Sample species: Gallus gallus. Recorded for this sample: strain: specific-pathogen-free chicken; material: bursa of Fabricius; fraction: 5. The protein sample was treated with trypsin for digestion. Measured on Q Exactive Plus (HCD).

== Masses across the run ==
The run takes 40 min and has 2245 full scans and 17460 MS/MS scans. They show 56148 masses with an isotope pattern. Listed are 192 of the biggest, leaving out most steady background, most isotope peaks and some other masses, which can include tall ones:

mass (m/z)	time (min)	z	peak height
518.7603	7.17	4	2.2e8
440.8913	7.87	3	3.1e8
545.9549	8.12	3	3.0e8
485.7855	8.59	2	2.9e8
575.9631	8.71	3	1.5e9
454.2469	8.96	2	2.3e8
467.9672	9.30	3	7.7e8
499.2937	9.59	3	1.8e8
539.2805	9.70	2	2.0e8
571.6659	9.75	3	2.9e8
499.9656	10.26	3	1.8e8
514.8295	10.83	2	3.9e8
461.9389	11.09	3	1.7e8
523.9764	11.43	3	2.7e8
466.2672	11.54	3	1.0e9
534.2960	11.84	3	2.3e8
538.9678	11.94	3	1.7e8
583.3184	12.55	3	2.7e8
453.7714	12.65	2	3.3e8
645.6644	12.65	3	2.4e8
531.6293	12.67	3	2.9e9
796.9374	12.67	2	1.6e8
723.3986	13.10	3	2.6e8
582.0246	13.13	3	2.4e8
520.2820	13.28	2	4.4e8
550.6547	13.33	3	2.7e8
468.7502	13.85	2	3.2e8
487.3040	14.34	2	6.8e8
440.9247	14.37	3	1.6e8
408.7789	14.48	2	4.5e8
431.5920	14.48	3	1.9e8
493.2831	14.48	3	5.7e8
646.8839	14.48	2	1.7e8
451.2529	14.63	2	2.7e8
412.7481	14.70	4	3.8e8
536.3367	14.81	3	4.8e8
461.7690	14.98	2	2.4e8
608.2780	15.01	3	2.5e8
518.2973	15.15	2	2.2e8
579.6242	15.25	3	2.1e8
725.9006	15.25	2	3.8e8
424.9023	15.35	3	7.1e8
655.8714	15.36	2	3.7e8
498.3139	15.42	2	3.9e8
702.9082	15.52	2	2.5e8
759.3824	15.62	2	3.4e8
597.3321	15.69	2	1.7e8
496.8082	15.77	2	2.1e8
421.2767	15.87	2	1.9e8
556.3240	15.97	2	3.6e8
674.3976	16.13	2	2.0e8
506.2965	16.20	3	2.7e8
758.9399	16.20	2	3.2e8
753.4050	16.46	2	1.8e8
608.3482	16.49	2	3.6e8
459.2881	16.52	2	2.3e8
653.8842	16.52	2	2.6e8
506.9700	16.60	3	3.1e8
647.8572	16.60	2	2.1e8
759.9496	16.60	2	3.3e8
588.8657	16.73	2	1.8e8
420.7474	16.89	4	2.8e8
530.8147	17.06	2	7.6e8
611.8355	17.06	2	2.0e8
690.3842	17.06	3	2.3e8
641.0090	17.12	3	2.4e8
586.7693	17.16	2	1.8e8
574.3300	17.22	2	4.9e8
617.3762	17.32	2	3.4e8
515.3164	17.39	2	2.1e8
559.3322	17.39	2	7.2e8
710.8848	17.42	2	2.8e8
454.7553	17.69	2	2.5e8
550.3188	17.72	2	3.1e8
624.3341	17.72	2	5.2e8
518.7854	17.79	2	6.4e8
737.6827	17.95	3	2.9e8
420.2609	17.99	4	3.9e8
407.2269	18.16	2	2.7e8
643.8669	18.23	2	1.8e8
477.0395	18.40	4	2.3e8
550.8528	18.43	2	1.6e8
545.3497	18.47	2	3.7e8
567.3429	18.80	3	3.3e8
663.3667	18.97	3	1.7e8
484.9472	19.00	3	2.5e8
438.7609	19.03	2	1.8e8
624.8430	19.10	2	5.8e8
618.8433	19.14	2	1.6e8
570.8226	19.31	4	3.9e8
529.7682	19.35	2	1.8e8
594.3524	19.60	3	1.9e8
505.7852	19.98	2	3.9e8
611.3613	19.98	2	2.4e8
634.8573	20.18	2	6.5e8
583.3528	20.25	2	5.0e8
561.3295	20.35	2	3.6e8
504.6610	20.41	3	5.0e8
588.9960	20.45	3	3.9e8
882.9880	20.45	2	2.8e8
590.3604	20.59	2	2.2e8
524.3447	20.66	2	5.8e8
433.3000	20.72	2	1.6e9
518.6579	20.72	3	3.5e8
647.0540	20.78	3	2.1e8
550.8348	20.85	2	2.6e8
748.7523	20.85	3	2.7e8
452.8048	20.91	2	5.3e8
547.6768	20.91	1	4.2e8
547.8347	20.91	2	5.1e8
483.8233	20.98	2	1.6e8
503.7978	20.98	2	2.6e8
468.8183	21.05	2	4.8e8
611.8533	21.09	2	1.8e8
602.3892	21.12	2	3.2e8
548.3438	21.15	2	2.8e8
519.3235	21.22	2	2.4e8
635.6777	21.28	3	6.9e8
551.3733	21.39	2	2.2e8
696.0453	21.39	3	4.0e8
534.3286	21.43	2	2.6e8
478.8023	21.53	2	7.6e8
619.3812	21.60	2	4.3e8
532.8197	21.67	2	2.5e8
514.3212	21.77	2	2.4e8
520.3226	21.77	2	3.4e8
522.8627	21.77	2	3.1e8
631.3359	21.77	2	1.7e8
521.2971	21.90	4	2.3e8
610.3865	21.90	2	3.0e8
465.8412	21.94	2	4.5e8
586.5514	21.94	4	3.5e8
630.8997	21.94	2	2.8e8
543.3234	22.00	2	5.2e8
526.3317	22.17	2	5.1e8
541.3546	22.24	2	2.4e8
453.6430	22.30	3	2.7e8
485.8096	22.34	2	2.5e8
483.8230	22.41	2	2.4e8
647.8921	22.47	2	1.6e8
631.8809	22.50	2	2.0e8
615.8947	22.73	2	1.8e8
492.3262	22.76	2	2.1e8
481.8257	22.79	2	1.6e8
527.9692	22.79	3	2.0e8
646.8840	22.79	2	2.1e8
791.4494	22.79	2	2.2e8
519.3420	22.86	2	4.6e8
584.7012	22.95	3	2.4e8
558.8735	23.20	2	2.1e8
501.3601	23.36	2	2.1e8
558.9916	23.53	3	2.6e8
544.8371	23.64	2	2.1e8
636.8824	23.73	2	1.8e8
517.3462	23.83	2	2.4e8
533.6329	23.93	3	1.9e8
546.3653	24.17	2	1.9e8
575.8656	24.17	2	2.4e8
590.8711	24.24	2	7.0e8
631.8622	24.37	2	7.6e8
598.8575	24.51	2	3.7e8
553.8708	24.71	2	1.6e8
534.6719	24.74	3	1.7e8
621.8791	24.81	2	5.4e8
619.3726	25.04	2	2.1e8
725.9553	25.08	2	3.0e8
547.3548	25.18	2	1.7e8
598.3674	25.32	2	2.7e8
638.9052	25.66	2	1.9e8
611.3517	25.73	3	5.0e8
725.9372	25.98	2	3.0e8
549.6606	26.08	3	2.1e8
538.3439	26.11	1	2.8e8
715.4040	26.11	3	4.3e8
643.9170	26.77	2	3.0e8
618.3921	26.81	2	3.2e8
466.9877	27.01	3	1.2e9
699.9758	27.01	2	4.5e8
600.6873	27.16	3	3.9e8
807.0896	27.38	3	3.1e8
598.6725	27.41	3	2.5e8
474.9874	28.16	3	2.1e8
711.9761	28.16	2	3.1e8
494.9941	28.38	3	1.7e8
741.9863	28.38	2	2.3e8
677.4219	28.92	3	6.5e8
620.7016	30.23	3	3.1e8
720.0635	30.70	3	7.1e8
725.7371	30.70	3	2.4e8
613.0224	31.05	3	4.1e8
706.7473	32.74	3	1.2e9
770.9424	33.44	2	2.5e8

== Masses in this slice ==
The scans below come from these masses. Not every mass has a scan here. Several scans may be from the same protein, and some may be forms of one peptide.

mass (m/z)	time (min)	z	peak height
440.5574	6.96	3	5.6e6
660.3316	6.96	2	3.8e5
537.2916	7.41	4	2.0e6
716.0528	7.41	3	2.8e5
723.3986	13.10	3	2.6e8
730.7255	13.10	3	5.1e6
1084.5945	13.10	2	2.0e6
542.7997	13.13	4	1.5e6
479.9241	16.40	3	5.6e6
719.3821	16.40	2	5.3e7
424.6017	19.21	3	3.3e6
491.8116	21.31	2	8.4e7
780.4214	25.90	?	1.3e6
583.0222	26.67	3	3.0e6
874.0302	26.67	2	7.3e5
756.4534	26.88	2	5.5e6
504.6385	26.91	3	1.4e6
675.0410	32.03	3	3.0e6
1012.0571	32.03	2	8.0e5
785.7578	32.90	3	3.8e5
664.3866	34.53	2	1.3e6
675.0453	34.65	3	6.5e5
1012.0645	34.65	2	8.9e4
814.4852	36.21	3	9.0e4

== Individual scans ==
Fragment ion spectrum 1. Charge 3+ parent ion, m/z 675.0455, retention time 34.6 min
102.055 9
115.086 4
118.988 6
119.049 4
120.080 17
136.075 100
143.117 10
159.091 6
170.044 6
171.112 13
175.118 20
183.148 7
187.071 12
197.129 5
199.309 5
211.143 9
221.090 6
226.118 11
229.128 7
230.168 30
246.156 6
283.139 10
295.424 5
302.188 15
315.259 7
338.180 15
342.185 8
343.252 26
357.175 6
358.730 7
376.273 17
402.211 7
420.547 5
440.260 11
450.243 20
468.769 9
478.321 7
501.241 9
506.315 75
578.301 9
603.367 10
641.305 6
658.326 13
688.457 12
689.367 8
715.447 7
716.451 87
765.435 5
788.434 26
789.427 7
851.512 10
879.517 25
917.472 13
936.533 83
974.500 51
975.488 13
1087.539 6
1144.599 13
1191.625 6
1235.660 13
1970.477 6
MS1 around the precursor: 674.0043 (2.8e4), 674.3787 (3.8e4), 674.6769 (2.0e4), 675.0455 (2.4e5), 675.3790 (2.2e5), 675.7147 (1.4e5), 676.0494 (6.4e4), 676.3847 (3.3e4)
Putative IDs:
1) (tmt)-LYPLYGLGELPQGFAR | 99%
Protein: Rab GDP dissociation inhibitor (GDI1, A0A8V0XWE1)
Marked peaks: 102.055 -> imm E; 120.080 -> imm F; 136.075 -> imm Y; 143.117 -> int(GL-CO); 171.112 -> int(GL); 175.118 -> y1+; 183.148 -> int(PL-CO); 187.071 -> int(GE); 211.143 -> int(PL); 221.090 -> int(YG); 226.118 -> int(PQ); 229.128 -> y2-NH3+; 230.168 -> intact tag; 246.156 -> y2+; 283.139 -> int(PQG); 315.259 -> a1+; 338.180 -> y6++; 343.252 -> b1+; 357.175 -> int(GLGE); 450.243 -> y4+; 478.321 -> a2+; 501.241 -> int(PQGFA); 506.315 -> b2+; 578.301 -> y5+; 603.367 -> b3+; 658.326 -> y6-NH3+; 688.457 -> a4+; 716.451 -> b4+; 788.434 -> y7+; 879.517 -> b5+; 917.472 -> y8+; 936.533 -> b6+; 974.500 -> y9+; 1144.599 -> y11+

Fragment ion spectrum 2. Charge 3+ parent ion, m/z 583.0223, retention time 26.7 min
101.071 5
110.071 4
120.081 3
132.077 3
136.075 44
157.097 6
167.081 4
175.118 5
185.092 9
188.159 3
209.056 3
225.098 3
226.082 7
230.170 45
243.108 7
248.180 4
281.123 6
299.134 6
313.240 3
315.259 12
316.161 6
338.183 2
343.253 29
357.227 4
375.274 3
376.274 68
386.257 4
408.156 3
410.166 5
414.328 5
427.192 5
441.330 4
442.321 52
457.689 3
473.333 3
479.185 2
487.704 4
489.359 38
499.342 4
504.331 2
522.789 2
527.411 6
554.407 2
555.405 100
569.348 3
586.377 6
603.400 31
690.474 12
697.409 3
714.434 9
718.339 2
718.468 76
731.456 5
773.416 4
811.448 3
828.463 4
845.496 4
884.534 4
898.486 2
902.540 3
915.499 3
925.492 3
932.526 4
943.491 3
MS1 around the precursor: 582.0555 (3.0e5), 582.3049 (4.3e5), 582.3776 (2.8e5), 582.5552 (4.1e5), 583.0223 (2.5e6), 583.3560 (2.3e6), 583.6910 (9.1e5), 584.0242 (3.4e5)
Putative IDs:
1) (tmt)-IVLYPSNQNLK(tmt) | 99%
Protein: tRNA(His) guanylyltransferase (THG1L, A0A8V0YWL0)
Marked peaks: 101.071 -> imm Q; 136.075 -> imm Y; 157.097 -> int(PS-CO); 167.081 -> int(PS-H2O); 185.092 -> int(PS); 230.170 -> intact tag; 243.108 -> int(NQ); 281.123 -> int(PSN-H2O); 299.134 -> int(PSN); 315.259 -> a1+; 343.253 -> b1+; 376.274 -> y1+; 414.328 -> a2+; 427.192 -> int(PSNQ); 442.321 -> b2+; 489.359 -> y2+; 527.411 -> a3+; 555.405 -> b3+; 586.377 -> y3-NH3+; 603.400 -> y3+; 690.474 -> a4+; 714.434 -> y4-NH3+; 718.468 -> b4+; 731.456 -> y4+; 845.496 -> y5+; 884.534 -> b6-H2O+; 915.499 -> y6-NH3+; 932.526 -> y6+

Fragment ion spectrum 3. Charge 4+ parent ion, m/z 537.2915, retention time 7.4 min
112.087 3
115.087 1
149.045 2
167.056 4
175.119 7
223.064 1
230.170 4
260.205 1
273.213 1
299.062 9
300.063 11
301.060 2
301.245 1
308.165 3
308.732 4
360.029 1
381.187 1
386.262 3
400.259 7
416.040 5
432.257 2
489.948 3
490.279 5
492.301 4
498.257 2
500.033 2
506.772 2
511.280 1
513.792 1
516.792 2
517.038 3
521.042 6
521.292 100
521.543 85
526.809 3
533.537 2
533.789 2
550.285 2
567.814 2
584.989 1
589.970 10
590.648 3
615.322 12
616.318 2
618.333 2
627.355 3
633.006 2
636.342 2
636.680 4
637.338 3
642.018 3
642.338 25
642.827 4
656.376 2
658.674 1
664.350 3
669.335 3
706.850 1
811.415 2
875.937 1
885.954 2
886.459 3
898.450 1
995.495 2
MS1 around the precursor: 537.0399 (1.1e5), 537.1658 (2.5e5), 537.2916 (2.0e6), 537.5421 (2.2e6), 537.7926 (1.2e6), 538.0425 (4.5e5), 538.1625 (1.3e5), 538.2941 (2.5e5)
Putative IDs:
1) (tmt)-M(ox)K(tmt)EPSSPSGRPQSQR | 99%
Protein: Coiled-coil-helix-coiled-coil-helix domain containing 3 (CHCHD3, A0A8V0XGC0)
Marked peaks: 112.087 -> imm R-NH3; 175.119 -> y1+; 230.170 -> intact tag; 308.165 -> y5++; 432.257 -> b3++; 498.257 -> y9-NH3++; 506.772 -> y9++; 511.280 -> b10+++; 521.292 -> prec-CH4SO++++; 521.543 -> prec-CH4SO++++ iso1; 550.285 -> y10++; 567.814 -> b6++; 615.322 -> y5+; 706.850 -> y13++; 811.415 -> y7-NH3+; 898.450 -> y8-NH3+; 995.495 -> y9-NH3+

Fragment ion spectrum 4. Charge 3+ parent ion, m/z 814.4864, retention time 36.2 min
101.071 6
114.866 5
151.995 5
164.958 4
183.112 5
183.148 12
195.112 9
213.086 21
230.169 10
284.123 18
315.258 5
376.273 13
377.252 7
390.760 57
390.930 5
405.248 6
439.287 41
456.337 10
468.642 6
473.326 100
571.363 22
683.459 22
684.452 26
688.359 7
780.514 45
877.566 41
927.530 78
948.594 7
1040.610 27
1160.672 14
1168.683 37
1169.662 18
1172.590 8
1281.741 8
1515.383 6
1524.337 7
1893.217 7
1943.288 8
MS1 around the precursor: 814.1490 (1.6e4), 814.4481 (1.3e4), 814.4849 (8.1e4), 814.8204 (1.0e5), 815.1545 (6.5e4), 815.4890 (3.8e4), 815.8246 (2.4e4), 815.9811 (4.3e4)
Putative IDs:
1) (tmt)-LLDLENIQIPDAPPPIPK(tmt) | 99%
Protein: Engulfment and cell motility 1 (ELMO1, A0A8V0YZ47)
Marked peaks: 101.071 -> imm Q; 195.112 -> int(PP); 213.086 -> int(PD); 230.169 -> intact tag; 284.123 -> int(PDA); 315.258 -> a1+; 376.273 -> y1+; 390.760 -> y5++; 405.248 -> int(PPPI); 439.287 -> y6++; 456.337 -> b2+; 473.326 -> y2+; 571.363 -> b3+; 683.459 -> y4+; 684.452 -> b4+; 780.514 -> y5+; 877.566 -> y6+; 927.530 -> b6+; 948.594 -> y7+; 1040.610 -> b7+; 1160.672 -> y9+; 1168.683 -> b8+; 1281.741 -> b9+

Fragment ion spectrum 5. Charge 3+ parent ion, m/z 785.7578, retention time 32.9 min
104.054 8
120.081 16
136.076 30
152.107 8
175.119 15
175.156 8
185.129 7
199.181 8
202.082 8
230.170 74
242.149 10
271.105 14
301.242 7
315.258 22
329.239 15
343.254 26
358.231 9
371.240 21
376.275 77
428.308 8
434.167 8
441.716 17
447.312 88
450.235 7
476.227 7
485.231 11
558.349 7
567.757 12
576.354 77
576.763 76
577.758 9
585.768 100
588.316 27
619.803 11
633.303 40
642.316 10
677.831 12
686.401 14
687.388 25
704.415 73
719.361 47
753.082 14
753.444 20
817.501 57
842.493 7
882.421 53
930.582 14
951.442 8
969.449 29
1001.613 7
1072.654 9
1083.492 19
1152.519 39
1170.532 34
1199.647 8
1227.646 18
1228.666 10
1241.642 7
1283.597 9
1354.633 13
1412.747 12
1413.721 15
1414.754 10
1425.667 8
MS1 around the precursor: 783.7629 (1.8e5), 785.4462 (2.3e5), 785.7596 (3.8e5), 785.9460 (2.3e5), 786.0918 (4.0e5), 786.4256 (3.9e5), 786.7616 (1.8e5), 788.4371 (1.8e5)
Putative IDs:
1) (tmt)-QTEMYSNSIAALLQEAK(tmt) | 99%
Protein: HECT domain E3 ubiquitin protein ligase 4 (HECTD4, A0A8V0ZZS1)
Marked peaks: 104.054 -> imm M; 136.076 -> imm Y; 185.129 -> int(IA); 202.082 -> int(SN); 230.170 -> intact tag; 242.149 -> int(LQ); 358.231 -> b1+; 376.275 -> y1+; 447.312 -> y2+; 558.349 -> y3-H2O+; 576.354 -> y3+; 588.316 -> b3+; 686.401 -> y4-H2O+; 687.388 -> y4-NH3+; 704.415 -> y4+; 719.361 -> b4+; 817.501 -> y5+; 882.421 -> b5+; 930.582 -> y6+; 951.442 -> b6-H2O+; 969.449 -> b6+; 1001.613 -> y7+; 1072.654 -> y8+; 1083.492 -> b7+; 1152.519 -> b8-H2O+; 1170.532 -> b8+; 1283.597 -> b9+; 1354.633 -> b10+; 1425.667 -> b11+

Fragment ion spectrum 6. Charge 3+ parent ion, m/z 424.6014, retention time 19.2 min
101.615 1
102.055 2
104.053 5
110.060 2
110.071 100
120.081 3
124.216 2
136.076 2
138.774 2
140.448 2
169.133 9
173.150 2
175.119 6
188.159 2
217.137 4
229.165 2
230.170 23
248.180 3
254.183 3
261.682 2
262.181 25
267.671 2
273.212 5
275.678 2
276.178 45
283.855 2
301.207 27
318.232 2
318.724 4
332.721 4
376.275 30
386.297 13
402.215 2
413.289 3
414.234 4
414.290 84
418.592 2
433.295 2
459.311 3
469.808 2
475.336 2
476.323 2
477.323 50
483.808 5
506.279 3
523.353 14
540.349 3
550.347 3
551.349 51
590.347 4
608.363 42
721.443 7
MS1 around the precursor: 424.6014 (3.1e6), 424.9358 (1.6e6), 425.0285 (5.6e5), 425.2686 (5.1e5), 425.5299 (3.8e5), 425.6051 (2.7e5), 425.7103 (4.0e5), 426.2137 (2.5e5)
Putative IDs:
1) (tmt)-ALHLMTK(tmt) | 99%
Protein: tRNA(His) guanylyltransferase (THG1L, A0A8V0YWL0)
Marked peaks: 104.053 -> imm M; 110.071 -> imm H; 230.170 -> intact tag; 273.212 -> a1+; 276.178 -> b3++; 301.207 -> b1+; 332.721 -> b4++; 376.275 -> y1+; 386.297 -> a2+; 414.290 -> b2+; 459.311 -> y2-H2O+; 477.323 -> y2+; 523.353 -> a3+; 551.349 -> b3+; 590.347 -> y3-H2O+; 608.363 -> y3+; 721.443 -> y4+

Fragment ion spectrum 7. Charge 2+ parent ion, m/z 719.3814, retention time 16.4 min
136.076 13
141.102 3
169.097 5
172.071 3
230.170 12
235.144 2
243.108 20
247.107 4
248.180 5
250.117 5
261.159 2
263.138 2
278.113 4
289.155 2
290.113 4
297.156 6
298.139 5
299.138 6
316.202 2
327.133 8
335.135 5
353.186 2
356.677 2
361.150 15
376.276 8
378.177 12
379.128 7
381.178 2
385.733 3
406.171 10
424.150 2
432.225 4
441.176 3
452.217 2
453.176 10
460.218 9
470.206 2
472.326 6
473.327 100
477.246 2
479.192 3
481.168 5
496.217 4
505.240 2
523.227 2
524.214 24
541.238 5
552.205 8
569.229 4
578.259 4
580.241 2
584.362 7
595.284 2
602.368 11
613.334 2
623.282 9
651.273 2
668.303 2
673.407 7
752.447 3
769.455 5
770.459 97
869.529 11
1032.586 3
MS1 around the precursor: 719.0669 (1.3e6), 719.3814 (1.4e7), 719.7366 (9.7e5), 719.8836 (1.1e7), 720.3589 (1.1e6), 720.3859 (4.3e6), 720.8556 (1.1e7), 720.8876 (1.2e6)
Putative IDs:
1) AGNYYVPAEPK(tmt) | 99%
Protein: Large ribosomal subunit protein uL30 (RPL7, Q5ZJ56)
Marked peaks: 136.076 -> imm Y; 141.102 -> int(PA-CO); 169.097 -> int(PA); 172.071 -> int(GN); 230.170 -> intact tag; 235.144 -> int(YV-CO); 243.108 -> b3+; 250.117 -> int(NY-CO); 263.138 -> int(YV); 278.113 -> int(NY); 298.139 -> int(PAE); 299.138 -> int(YY-CO); 327.133 -> int(YY); 335.135 -> int(GNY); 376.276 -> y1+; 378.177 -> a4+; 385.733 -> y5++; 406.171 -> b4+; 441.176 -> int(NYY); 473.327 -> y2+; 541.238 -> a5+; 552.205 -> b5-NH3+; 569.229 -> b5+; 584.362 -> y3-H2O+; 602.368 -> y3+; 651.273 -> b6-NH3+; 668.303 -> b6+; 673.407 -> y4+; 752.447 -> y5-H2O+; 770.459 -> y5+; 869.529 -> y6+; 1032.586 -> y7+

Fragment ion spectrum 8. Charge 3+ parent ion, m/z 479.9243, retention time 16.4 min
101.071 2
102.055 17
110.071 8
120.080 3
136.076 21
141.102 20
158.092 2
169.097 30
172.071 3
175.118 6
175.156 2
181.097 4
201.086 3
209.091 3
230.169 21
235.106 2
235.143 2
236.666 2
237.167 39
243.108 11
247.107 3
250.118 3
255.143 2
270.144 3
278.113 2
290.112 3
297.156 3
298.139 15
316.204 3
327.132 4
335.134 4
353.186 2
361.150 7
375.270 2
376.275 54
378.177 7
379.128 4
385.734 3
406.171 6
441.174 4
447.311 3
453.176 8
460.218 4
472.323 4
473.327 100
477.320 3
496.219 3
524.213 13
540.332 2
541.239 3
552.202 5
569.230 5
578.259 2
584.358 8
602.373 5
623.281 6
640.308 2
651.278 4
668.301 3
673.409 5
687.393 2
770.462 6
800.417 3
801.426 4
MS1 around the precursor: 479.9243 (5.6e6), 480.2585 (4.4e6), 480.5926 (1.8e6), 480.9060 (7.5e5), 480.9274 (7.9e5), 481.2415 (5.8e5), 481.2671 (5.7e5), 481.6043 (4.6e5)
The same neutral mass as scan 7, in a different charge state and at about the same time. Shared peaks include scan 7's b5+, b6+, y1+, y2+, y3+, y4+, y5+ and y5++.
Putative IDs:
1) AGNYYVPAEPK(tmt) | 99%
Protein: Large ribosomal subunit protein uL30 (RPL7, Q5ZJ56)
Marked peaks: 101.071 -> a2+; 102.055 -> imm E; 136.076 -> imm Y; 141.102 -> int(PA-CO); 169.097 -> int(PA); 172.071 -> int(GN); 201.086 -> int(AE); 230.169 -> intact tag; 237.167 -> y2++; 243.108 -> b3+; 250.118 -> int(NY-CO); 278.113 -> int(NY); 298.139 -> int(PAE); 327.132 -> int(YY); 335.134 -> int(GNY); 376.275 -> y1+; 378.177 -> a4+; 385.734 -> y5++; 406.171 -> b4+; 441.174 -> int(NYY); 473.327 -> y2+; 541.239 -> a5+; 552.202 -> b5-NH3+; 569.230 -> b5+; 584.358 -> y3-H2O+; 602.373 -> y3+; 640.308 -> a6+; 651.278 -> b6-NH3+; 668.301 -> b6+; 673.409 -> y4+; 770.462 -> y5+

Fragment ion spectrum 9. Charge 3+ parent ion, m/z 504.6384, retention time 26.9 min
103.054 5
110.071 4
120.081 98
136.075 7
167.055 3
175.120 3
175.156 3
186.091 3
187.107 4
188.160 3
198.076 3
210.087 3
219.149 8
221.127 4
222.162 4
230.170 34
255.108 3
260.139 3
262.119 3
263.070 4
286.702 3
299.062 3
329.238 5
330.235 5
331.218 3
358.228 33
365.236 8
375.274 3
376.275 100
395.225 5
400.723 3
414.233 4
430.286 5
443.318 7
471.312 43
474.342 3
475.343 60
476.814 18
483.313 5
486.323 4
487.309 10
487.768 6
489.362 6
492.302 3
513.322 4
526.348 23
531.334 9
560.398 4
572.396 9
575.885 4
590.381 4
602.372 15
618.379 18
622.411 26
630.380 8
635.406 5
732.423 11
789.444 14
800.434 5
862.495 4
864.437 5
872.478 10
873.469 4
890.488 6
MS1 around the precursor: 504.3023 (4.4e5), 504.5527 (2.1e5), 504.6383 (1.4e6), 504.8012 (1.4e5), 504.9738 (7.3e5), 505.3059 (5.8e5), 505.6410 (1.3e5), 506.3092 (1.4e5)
Putative IDs:
1) (tmt)-QIFNGTFVK(tmt) | 99%
Protein: Large ribosomal subunit protein uL30 (RPL7, Q5ZJ56)
Marked peaks: 120.081 -> imm F; 230.170 -> intact tag; 262.119 -> int(FN); 330.235 -> a1+; 358.228 -> b1+; 376.275 -> y1+; 443.318 -> a2+; 471.312 -> b2+; 475.343 -> y2+; 590.381 -> a3+; 618.379 -> b3+; 622.411 -> y3+; 732.423 -> b4+; 789.444 -> b5+; 862.495 -> a6+; 872.478 -> b6-H2O+; 873.469 -> b6-NH3+; 890.488 -> b6+

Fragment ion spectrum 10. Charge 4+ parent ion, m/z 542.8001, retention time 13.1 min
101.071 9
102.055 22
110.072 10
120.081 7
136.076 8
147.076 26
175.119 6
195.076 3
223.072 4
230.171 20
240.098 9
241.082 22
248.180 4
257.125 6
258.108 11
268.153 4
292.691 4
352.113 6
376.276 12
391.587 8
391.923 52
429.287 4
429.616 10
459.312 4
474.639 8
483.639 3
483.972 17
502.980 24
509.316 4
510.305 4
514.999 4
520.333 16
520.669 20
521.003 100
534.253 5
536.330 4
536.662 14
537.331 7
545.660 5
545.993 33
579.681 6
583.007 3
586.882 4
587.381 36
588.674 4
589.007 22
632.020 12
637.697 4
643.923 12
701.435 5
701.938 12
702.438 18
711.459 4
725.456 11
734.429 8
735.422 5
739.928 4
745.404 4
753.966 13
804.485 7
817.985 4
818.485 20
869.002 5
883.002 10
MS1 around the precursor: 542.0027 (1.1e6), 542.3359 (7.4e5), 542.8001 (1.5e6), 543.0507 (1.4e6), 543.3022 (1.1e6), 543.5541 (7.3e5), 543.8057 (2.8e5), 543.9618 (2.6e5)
Putative IDs:
1) (tmt)-K(tmt)K(tmt)NDIYGEEEQQ | 98%
Protein: Rab GDP dissociation inhibitor (GDI1, A0A8V0XWE1)
Marked peaks: 101.071 -> imm Q; 102.055 -> imm E; 136.076 -> imm Y; 147.076 -> y1+; 230.171 -> intact tag; 257.125 -> y2-H2O+; 258.108 -> y2-NH3+; 391.923 -> b4+++; 429.616 -> b5+++; 483.972 -> b6+++; 502.980 -> b7+++; 545.993 -> b8+++; 587.381 -> b4++; 589.007 -> b9+++; 632.020 -> b10+++; 643.923 -> b5++; 725.456 -> b6++; 753.966 -> b7++; 818.485 -> b8++; 883.002 -> b9++

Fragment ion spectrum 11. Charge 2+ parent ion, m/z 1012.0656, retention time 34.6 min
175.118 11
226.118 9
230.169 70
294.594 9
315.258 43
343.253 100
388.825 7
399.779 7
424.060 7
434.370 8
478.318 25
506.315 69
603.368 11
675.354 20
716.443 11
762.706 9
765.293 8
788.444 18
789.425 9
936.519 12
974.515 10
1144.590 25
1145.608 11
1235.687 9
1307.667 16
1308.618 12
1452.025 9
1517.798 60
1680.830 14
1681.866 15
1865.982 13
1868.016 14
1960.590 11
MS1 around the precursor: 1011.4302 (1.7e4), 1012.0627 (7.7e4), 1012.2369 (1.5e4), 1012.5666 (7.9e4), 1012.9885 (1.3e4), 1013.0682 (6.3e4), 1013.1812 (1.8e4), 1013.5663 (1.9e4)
Same neutral mass as scan 1, in a different charge state and at about the same time. The peaks in common include scan 1's b1+, b2+, b3+, b4+, y1+, y7+, y9+ and y11+.
Putative IDs:
1) (tmt)-LYPLYGLGELPQGFAR | 99%
Protein: Rab GDP dissociation inhibitor (GDI1, A0A8V0XWE1)
Marked peaks: 175.118 -> y1+; 226.118 -> int(PQ); 230.169 -> intact tag; 315.258 -> a1+; 343.253 -> b1+; 478.318 -> a2+; 506.315 -> b2+; 603.368 -> b3+; 675.354 -> y6+; 716.443 -> b4+; 788.444 -> y7+; 974.515 -> y9+; 1144.590 -> y11+; 1235.687 -> b9+; 1307.667 -> y12+; 1517.798 -> y14+

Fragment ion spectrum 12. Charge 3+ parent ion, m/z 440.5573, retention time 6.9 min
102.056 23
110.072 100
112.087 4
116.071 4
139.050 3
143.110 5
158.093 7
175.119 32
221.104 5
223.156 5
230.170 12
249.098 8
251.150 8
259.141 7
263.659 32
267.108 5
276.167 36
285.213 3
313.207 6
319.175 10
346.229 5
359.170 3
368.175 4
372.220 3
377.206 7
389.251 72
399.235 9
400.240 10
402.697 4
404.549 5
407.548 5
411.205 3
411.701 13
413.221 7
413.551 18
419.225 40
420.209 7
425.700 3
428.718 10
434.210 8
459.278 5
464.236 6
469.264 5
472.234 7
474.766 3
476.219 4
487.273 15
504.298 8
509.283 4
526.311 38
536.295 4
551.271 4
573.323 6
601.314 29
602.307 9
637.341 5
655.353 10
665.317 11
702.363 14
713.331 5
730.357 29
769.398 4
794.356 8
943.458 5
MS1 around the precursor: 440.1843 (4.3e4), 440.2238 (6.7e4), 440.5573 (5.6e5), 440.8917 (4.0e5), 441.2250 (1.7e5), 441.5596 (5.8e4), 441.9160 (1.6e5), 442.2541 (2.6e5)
Putative IDs:
1) (tmt)-M(ox)SSNEHLTR | 99%
Protein: Coiled-coil-helix-coiled-coil-helix domain containing 3 (CHCHD3, A0A8V0XGC0)
Marked peaks: 102.056 -> imm E; 110.072 -> imm H; 112.087 -> imm R-NH3; 158.093 -> y1-NH3+; 175.119 -> y1+; 223.156 -> int(HL-CO); 230.170 -> intact tag; 249.098 -> int(EH-H2O); 251.150 -> int(HL); 259.141 -> y2-NH3+; 263.659 -> y4++; 267.108 -> int(EH); 276.167 -> y2+; 319.175 -> y5-H2O++; 372.220 -> y3-NH3+; 377.206 -> b1+; 389.251 -> y3+; 400.240 -> b2-CH4SO+; 419.225 -> prec-CH4SO+++; 428.718 -> y7++; 464.236 -> b2+; 472.234 -> y8++; 487.273 -> b3-CH4SO+; 509.283 -> y4-NH3+; 526.311 -> y4+; 551.271 -> b3+; 601.314 -> b4-CH4SO+; 637.341 -> y5-H2O+; 655.353 -> y5+; 665.317 -> b4+; 730.357 -> b5-CH4SO+; 769.398 -> y6+; 794.356 -> b5+; 943.458 -> y8+

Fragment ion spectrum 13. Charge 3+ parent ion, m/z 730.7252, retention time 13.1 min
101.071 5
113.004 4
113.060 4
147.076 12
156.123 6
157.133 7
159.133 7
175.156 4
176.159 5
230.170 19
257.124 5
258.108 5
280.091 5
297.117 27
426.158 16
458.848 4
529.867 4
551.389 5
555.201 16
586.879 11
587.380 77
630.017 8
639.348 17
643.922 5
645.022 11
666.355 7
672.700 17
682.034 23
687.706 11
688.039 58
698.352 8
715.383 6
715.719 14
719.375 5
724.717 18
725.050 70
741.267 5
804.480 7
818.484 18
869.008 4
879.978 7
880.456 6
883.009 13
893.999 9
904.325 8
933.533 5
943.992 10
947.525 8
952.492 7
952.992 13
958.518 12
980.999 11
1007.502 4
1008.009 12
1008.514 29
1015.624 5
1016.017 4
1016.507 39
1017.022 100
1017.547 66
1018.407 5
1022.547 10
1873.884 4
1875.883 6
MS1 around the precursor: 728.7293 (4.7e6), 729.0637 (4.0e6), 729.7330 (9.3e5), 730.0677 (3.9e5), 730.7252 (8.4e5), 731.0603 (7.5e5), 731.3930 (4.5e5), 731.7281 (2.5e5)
Compared with scan 10, the neutral mass is about 21.98 Da heavier. Shared peaks include scan 10's b4++, b5++, b8++, b9++ and y1+.
Putative IDs:
1) (tmt)-K(tmt)K(tmt)NDIYGEEEQQ and a sodium ion in place of a proton (+21.982 Da), position not fixed by the fragments | 90%
Protein: Rab GDP dissociation inhibitor (GDI1, A0A8V0XWE1)
Marked peaks: 101.071 -> imm Q; 147.076 -> y1+; 230.170 -> intact tag; 257.124 -> y2-H2O+; 258.108 -> y2-NH3+; 426.158 -> y3+; 529.867 -> b3++; 555.201 -> y4+; 587.380 -> b4++; 643.922 -> b5++; 724.717 -> prec-H2O+++; 725.050 -> prec-NH3+++; 741.267 -> y6+; 818.484 -> b8++; 883.009 -> b9++; 904.325 -> y7+; 958.518 -> b10++; 1022.547 -> b11++

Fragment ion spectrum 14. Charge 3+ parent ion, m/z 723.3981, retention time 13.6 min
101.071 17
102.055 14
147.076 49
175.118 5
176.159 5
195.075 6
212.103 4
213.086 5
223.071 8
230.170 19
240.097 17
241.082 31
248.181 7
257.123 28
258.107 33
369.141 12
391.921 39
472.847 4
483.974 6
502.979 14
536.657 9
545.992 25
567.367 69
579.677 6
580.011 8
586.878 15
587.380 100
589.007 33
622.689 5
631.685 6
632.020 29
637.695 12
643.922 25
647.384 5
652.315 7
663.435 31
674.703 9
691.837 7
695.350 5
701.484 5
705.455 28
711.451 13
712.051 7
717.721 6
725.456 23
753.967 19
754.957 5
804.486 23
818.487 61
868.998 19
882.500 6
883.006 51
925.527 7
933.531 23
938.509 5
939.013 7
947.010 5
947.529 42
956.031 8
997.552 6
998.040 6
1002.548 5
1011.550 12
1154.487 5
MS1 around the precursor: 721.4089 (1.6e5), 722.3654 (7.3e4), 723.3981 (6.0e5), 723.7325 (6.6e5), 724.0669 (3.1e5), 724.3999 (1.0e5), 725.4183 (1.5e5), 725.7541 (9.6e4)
The same neutral mass as scan 10, at another charge and at about the same time. The peaks in common include that scan's b4++, b5++, b6++, b7++, b8++, b9++ and y1+.
Putative IDs:
1) (tmt)-K(tmt)K(tmt)NDIYGEEEQQ | 99%
Protein: Rab GDP dissociation inhibitor (GDI1, A0A8V0XWE1)
Marked peaks: 101.071 -> imm Q; 102.055 -> imm E; 147.076 -> y1+; 230.170 -> intact tag; 257.123 -> y2-H2O+; 258.107 -> y2-NH3+; 472.847 -> b2++; 587.380 -> b4++; 643.922 -> b5++; 717.721 -> prec-NH3+++; 725.456 -> b6++; 753.967 -> b7++; 818.487 -> b8++; 883.006 -> b9++; 939.013 -> b10-NH3++; 947.529 -> b10++; 1002.548 -> b11-H2O++; 1011.550 -> b11++

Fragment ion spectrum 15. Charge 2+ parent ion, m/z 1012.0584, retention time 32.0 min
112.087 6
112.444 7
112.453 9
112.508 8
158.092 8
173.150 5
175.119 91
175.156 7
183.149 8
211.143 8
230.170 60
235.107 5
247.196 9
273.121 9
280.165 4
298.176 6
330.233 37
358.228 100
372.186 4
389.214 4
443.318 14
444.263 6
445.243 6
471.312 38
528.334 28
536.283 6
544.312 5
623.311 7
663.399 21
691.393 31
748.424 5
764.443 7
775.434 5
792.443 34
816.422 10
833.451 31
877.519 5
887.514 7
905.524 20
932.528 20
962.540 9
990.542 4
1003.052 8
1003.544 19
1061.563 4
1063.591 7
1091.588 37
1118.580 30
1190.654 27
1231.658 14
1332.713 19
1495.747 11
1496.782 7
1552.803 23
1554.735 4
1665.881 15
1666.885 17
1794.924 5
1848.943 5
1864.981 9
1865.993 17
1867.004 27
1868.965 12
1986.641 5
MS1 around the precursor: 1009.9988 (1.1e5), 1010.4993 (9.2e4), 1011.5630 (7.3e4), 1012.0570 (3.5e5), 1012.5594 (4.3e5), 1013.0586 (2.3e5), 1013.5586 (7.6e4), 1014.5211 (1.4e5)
Putative IDs:
1) (tmt)-QLGYTIGEVPISFVDR | 99%
Protein: Dolichol-phosphate mannosyltransferase subunit 1 (DPM1, E1C4N5)
Marked peaks: 112.087 -> imm R-NH3; 158.092 -> y1-NH3+; 175.119 -> y1+; 183.149 -> int(PI-CO); 211.143 -> int(PI); 230.170 -> intact tag; 235.107 -> int(SF); 273.121 -> y2-NH3+; 280.165 -> int(PIS-H2O); 298.176 -> int(PIS); 330.233 -> a1+; 358.228 -> b1+; 372.186 -> y3-NH3+; 389.214 -> y3+; 443.318 -> a2+; 445.243 -> int(PISF); 471.312 -> b2+; 528.334 -> b3+; 536.283 -> y4+; 544.312 -> int(PISFV); 623.311 -> y5+; 663.399 -> a4+; 691.393 -> b4+; 792.443 -> b5+; 816.422 -> y7-NH3+; 833.451 -> y7+; 887.514 -> b6-H2O+; 905.524 -> b6+; 932.528 -> y8+; 962.540 -> b7+; 1003.052 -> prec-H2O++; 1003.544 -> prec-NH3++; 1061.563 -> y9+; 1063.591 -> a8+; 1091.588 -> b8+; 1118.580 -> y10+; 1190.654 -> b9+; 1231.658 -> y11+; 1332.713 -> y12+; 1552.803 -> y14+; 1665.881 -> y15+; 1666.885 -> y15+ iso1

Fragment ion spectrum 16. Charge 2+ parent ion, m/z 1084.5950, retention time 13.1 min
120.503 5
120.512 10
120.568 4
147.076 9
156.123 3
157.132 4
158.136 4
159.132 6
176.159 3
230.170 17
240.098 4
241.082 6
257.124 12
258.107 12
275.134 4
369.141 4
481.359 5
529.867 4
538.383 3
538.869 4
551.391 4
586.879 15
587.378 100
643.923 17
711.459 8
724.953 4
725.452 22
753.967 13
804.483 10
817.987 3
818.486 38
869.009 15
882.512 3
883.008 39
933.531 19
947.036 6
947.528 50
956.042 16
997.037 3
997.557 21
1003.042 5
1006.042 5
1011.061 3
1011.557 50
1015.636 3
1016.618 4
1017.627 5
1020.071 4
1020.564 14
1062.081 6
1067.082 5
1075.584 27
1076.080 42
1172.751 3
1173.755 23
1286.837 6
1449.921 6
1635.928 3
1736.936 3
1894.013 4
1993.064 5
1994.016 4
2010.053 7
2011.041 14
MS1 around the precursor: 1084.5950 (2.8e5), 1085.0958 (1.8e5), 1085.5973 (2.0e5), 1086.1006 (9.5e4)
Same neutral mass as scan 14, in a different charge state and at about the same time. The peaks in common include that scan's b6++, b7++, b8++, b9++, b10++, b11++ and y1+.
Putative IDs:
1) (tmt)-K(tmt)K(tmt)NDIYGEEEQQ | 99%
Protein: Rab GDP dissociation inhibitor (GDI1, A0A8V0XWE1)
Marked peaks: 147.076 -> y1+; 230.170 -> intact tag; 257.124 -> y2-H2O+; 258.107 -> y2-NH3+; 275.134 -> y2+; 725.452 -> b6++; 753.967 -> b7++; 818.486 -> b8++; 883.008 -> b9++; 947.528 -> b10++; 1003.042 -> b11-NH3++; 1011.557 -> b11++; 1075.584 -> prec-H2O++; 1076.080 -> prec-NH3++; 1173.755 -> b4+; 1286.837 -> b5+

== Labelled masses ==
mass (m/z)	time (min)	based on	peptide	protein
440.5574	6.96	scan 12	(tmt)-M(ox)SSNEHLTR	CHCHD3
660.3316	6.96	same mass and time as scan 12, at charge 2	(tmt)-M(ox)SSNEHLTR	CHCHD3
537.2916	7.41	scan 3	(tmt)-M(ox)K(tmt)EPSSPSGRPQSQR	CHCHD3
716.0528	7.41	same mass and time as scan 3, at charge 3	(tmt)-M(ox)K(tmt)EPSSPSGRPQSQR	CHCHD3
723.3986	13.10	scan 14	(tmt)-K(tmt)K(tmt)NDIYGEEEQQ	GDI1
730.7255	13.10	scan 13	(tmt)-K(tmt)K(tmt)NDIYGEEEQQ and a sodium ion in place of a proton (+21.982 Da), position not fixed by the fragments	GDI1
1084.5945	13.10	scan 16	(tmt)-K(tmt)K(tmt)NDIYGEEEQQ	GDI1
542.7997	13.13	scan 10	(tmt)-K(tmt)K(tmt)NDIYGEEEQQ	GDI1
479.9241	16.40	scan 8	AGNYYVPAEPK(tmt)	RPL7
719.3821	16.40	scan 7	AGNYYVPAEPK(tmt)	RPL7
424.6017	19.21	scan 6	(tmt)-ALHLMTK(tmt)	THG1L
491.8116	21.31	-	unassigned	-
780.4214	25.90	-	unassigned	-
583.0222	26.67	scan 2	(tmt)-IVLYPSNQNLK(tmt)	THG1L
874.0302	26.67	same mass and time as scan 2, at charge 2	(tmt)-IVLYPSNQNLK(tmt)	THG1L
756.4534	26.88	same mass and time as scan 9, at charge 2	(tmt)-QIFNGTFVK(tmt)	RPL7
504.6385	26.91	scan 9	(tmt)-QIFNGTFVK(tmt)	RPL7
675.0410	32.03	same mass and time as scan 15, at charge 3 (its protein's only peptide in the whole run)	(tmt)-QLGYTIGEVPISFVDR	DPM1 (rests on one peptide)
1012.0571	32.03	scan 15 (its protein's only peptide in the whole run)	(tmt)-QLGYTIGEVPISFVDR	DPM1 (rests on one peptide)
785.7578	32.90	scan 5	(tmt)-QTEMYSNSIAALLQEAK(tmt)	HECTD4
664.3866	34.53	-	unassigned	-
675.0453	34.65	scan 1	(tmt)-LYPLYGLGELPQGFAR	GDI1
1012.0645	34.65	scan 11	(tmt)-LYPLYGLGELPQGFAR	GDI1
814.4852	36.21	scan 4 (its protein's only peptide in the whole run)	(tmt)-LLDLENIQIPDAPPPIPK(tmt)	ELMO1 (rests on one peptide)

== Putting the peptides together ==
- Scans 1, 10, 11, 13, 14 and 16: 2 peptides of Rab GDP dissociation inhibitor (GDI1, A0A8V0XWE1). These scans cover residues 225-240 and 478-489 of its 489 residues.
- Scans 2 and 6: 2 peptides of tRNA(His) guanylyltransferase (THG1L, A0A8V0YWL0). These scans cover residues 75-81 and 156-166 of its 294 residues.
- Scans 3 and 12: 2 peptides of Coiled-coil-helix-coiled-coil-helix domain containing 3 (CHCHD3, A0A8V0XGC0). These scans cover residues 36-50 and 105-113 of its 246 residues.
- Scans 7, 8 and 9: 2 peptides of Large ribosomal subunit protein uL30 (RPL7, Q5ZJ56). These scans cover residues 76-86 and 114-122 of its 246 residues.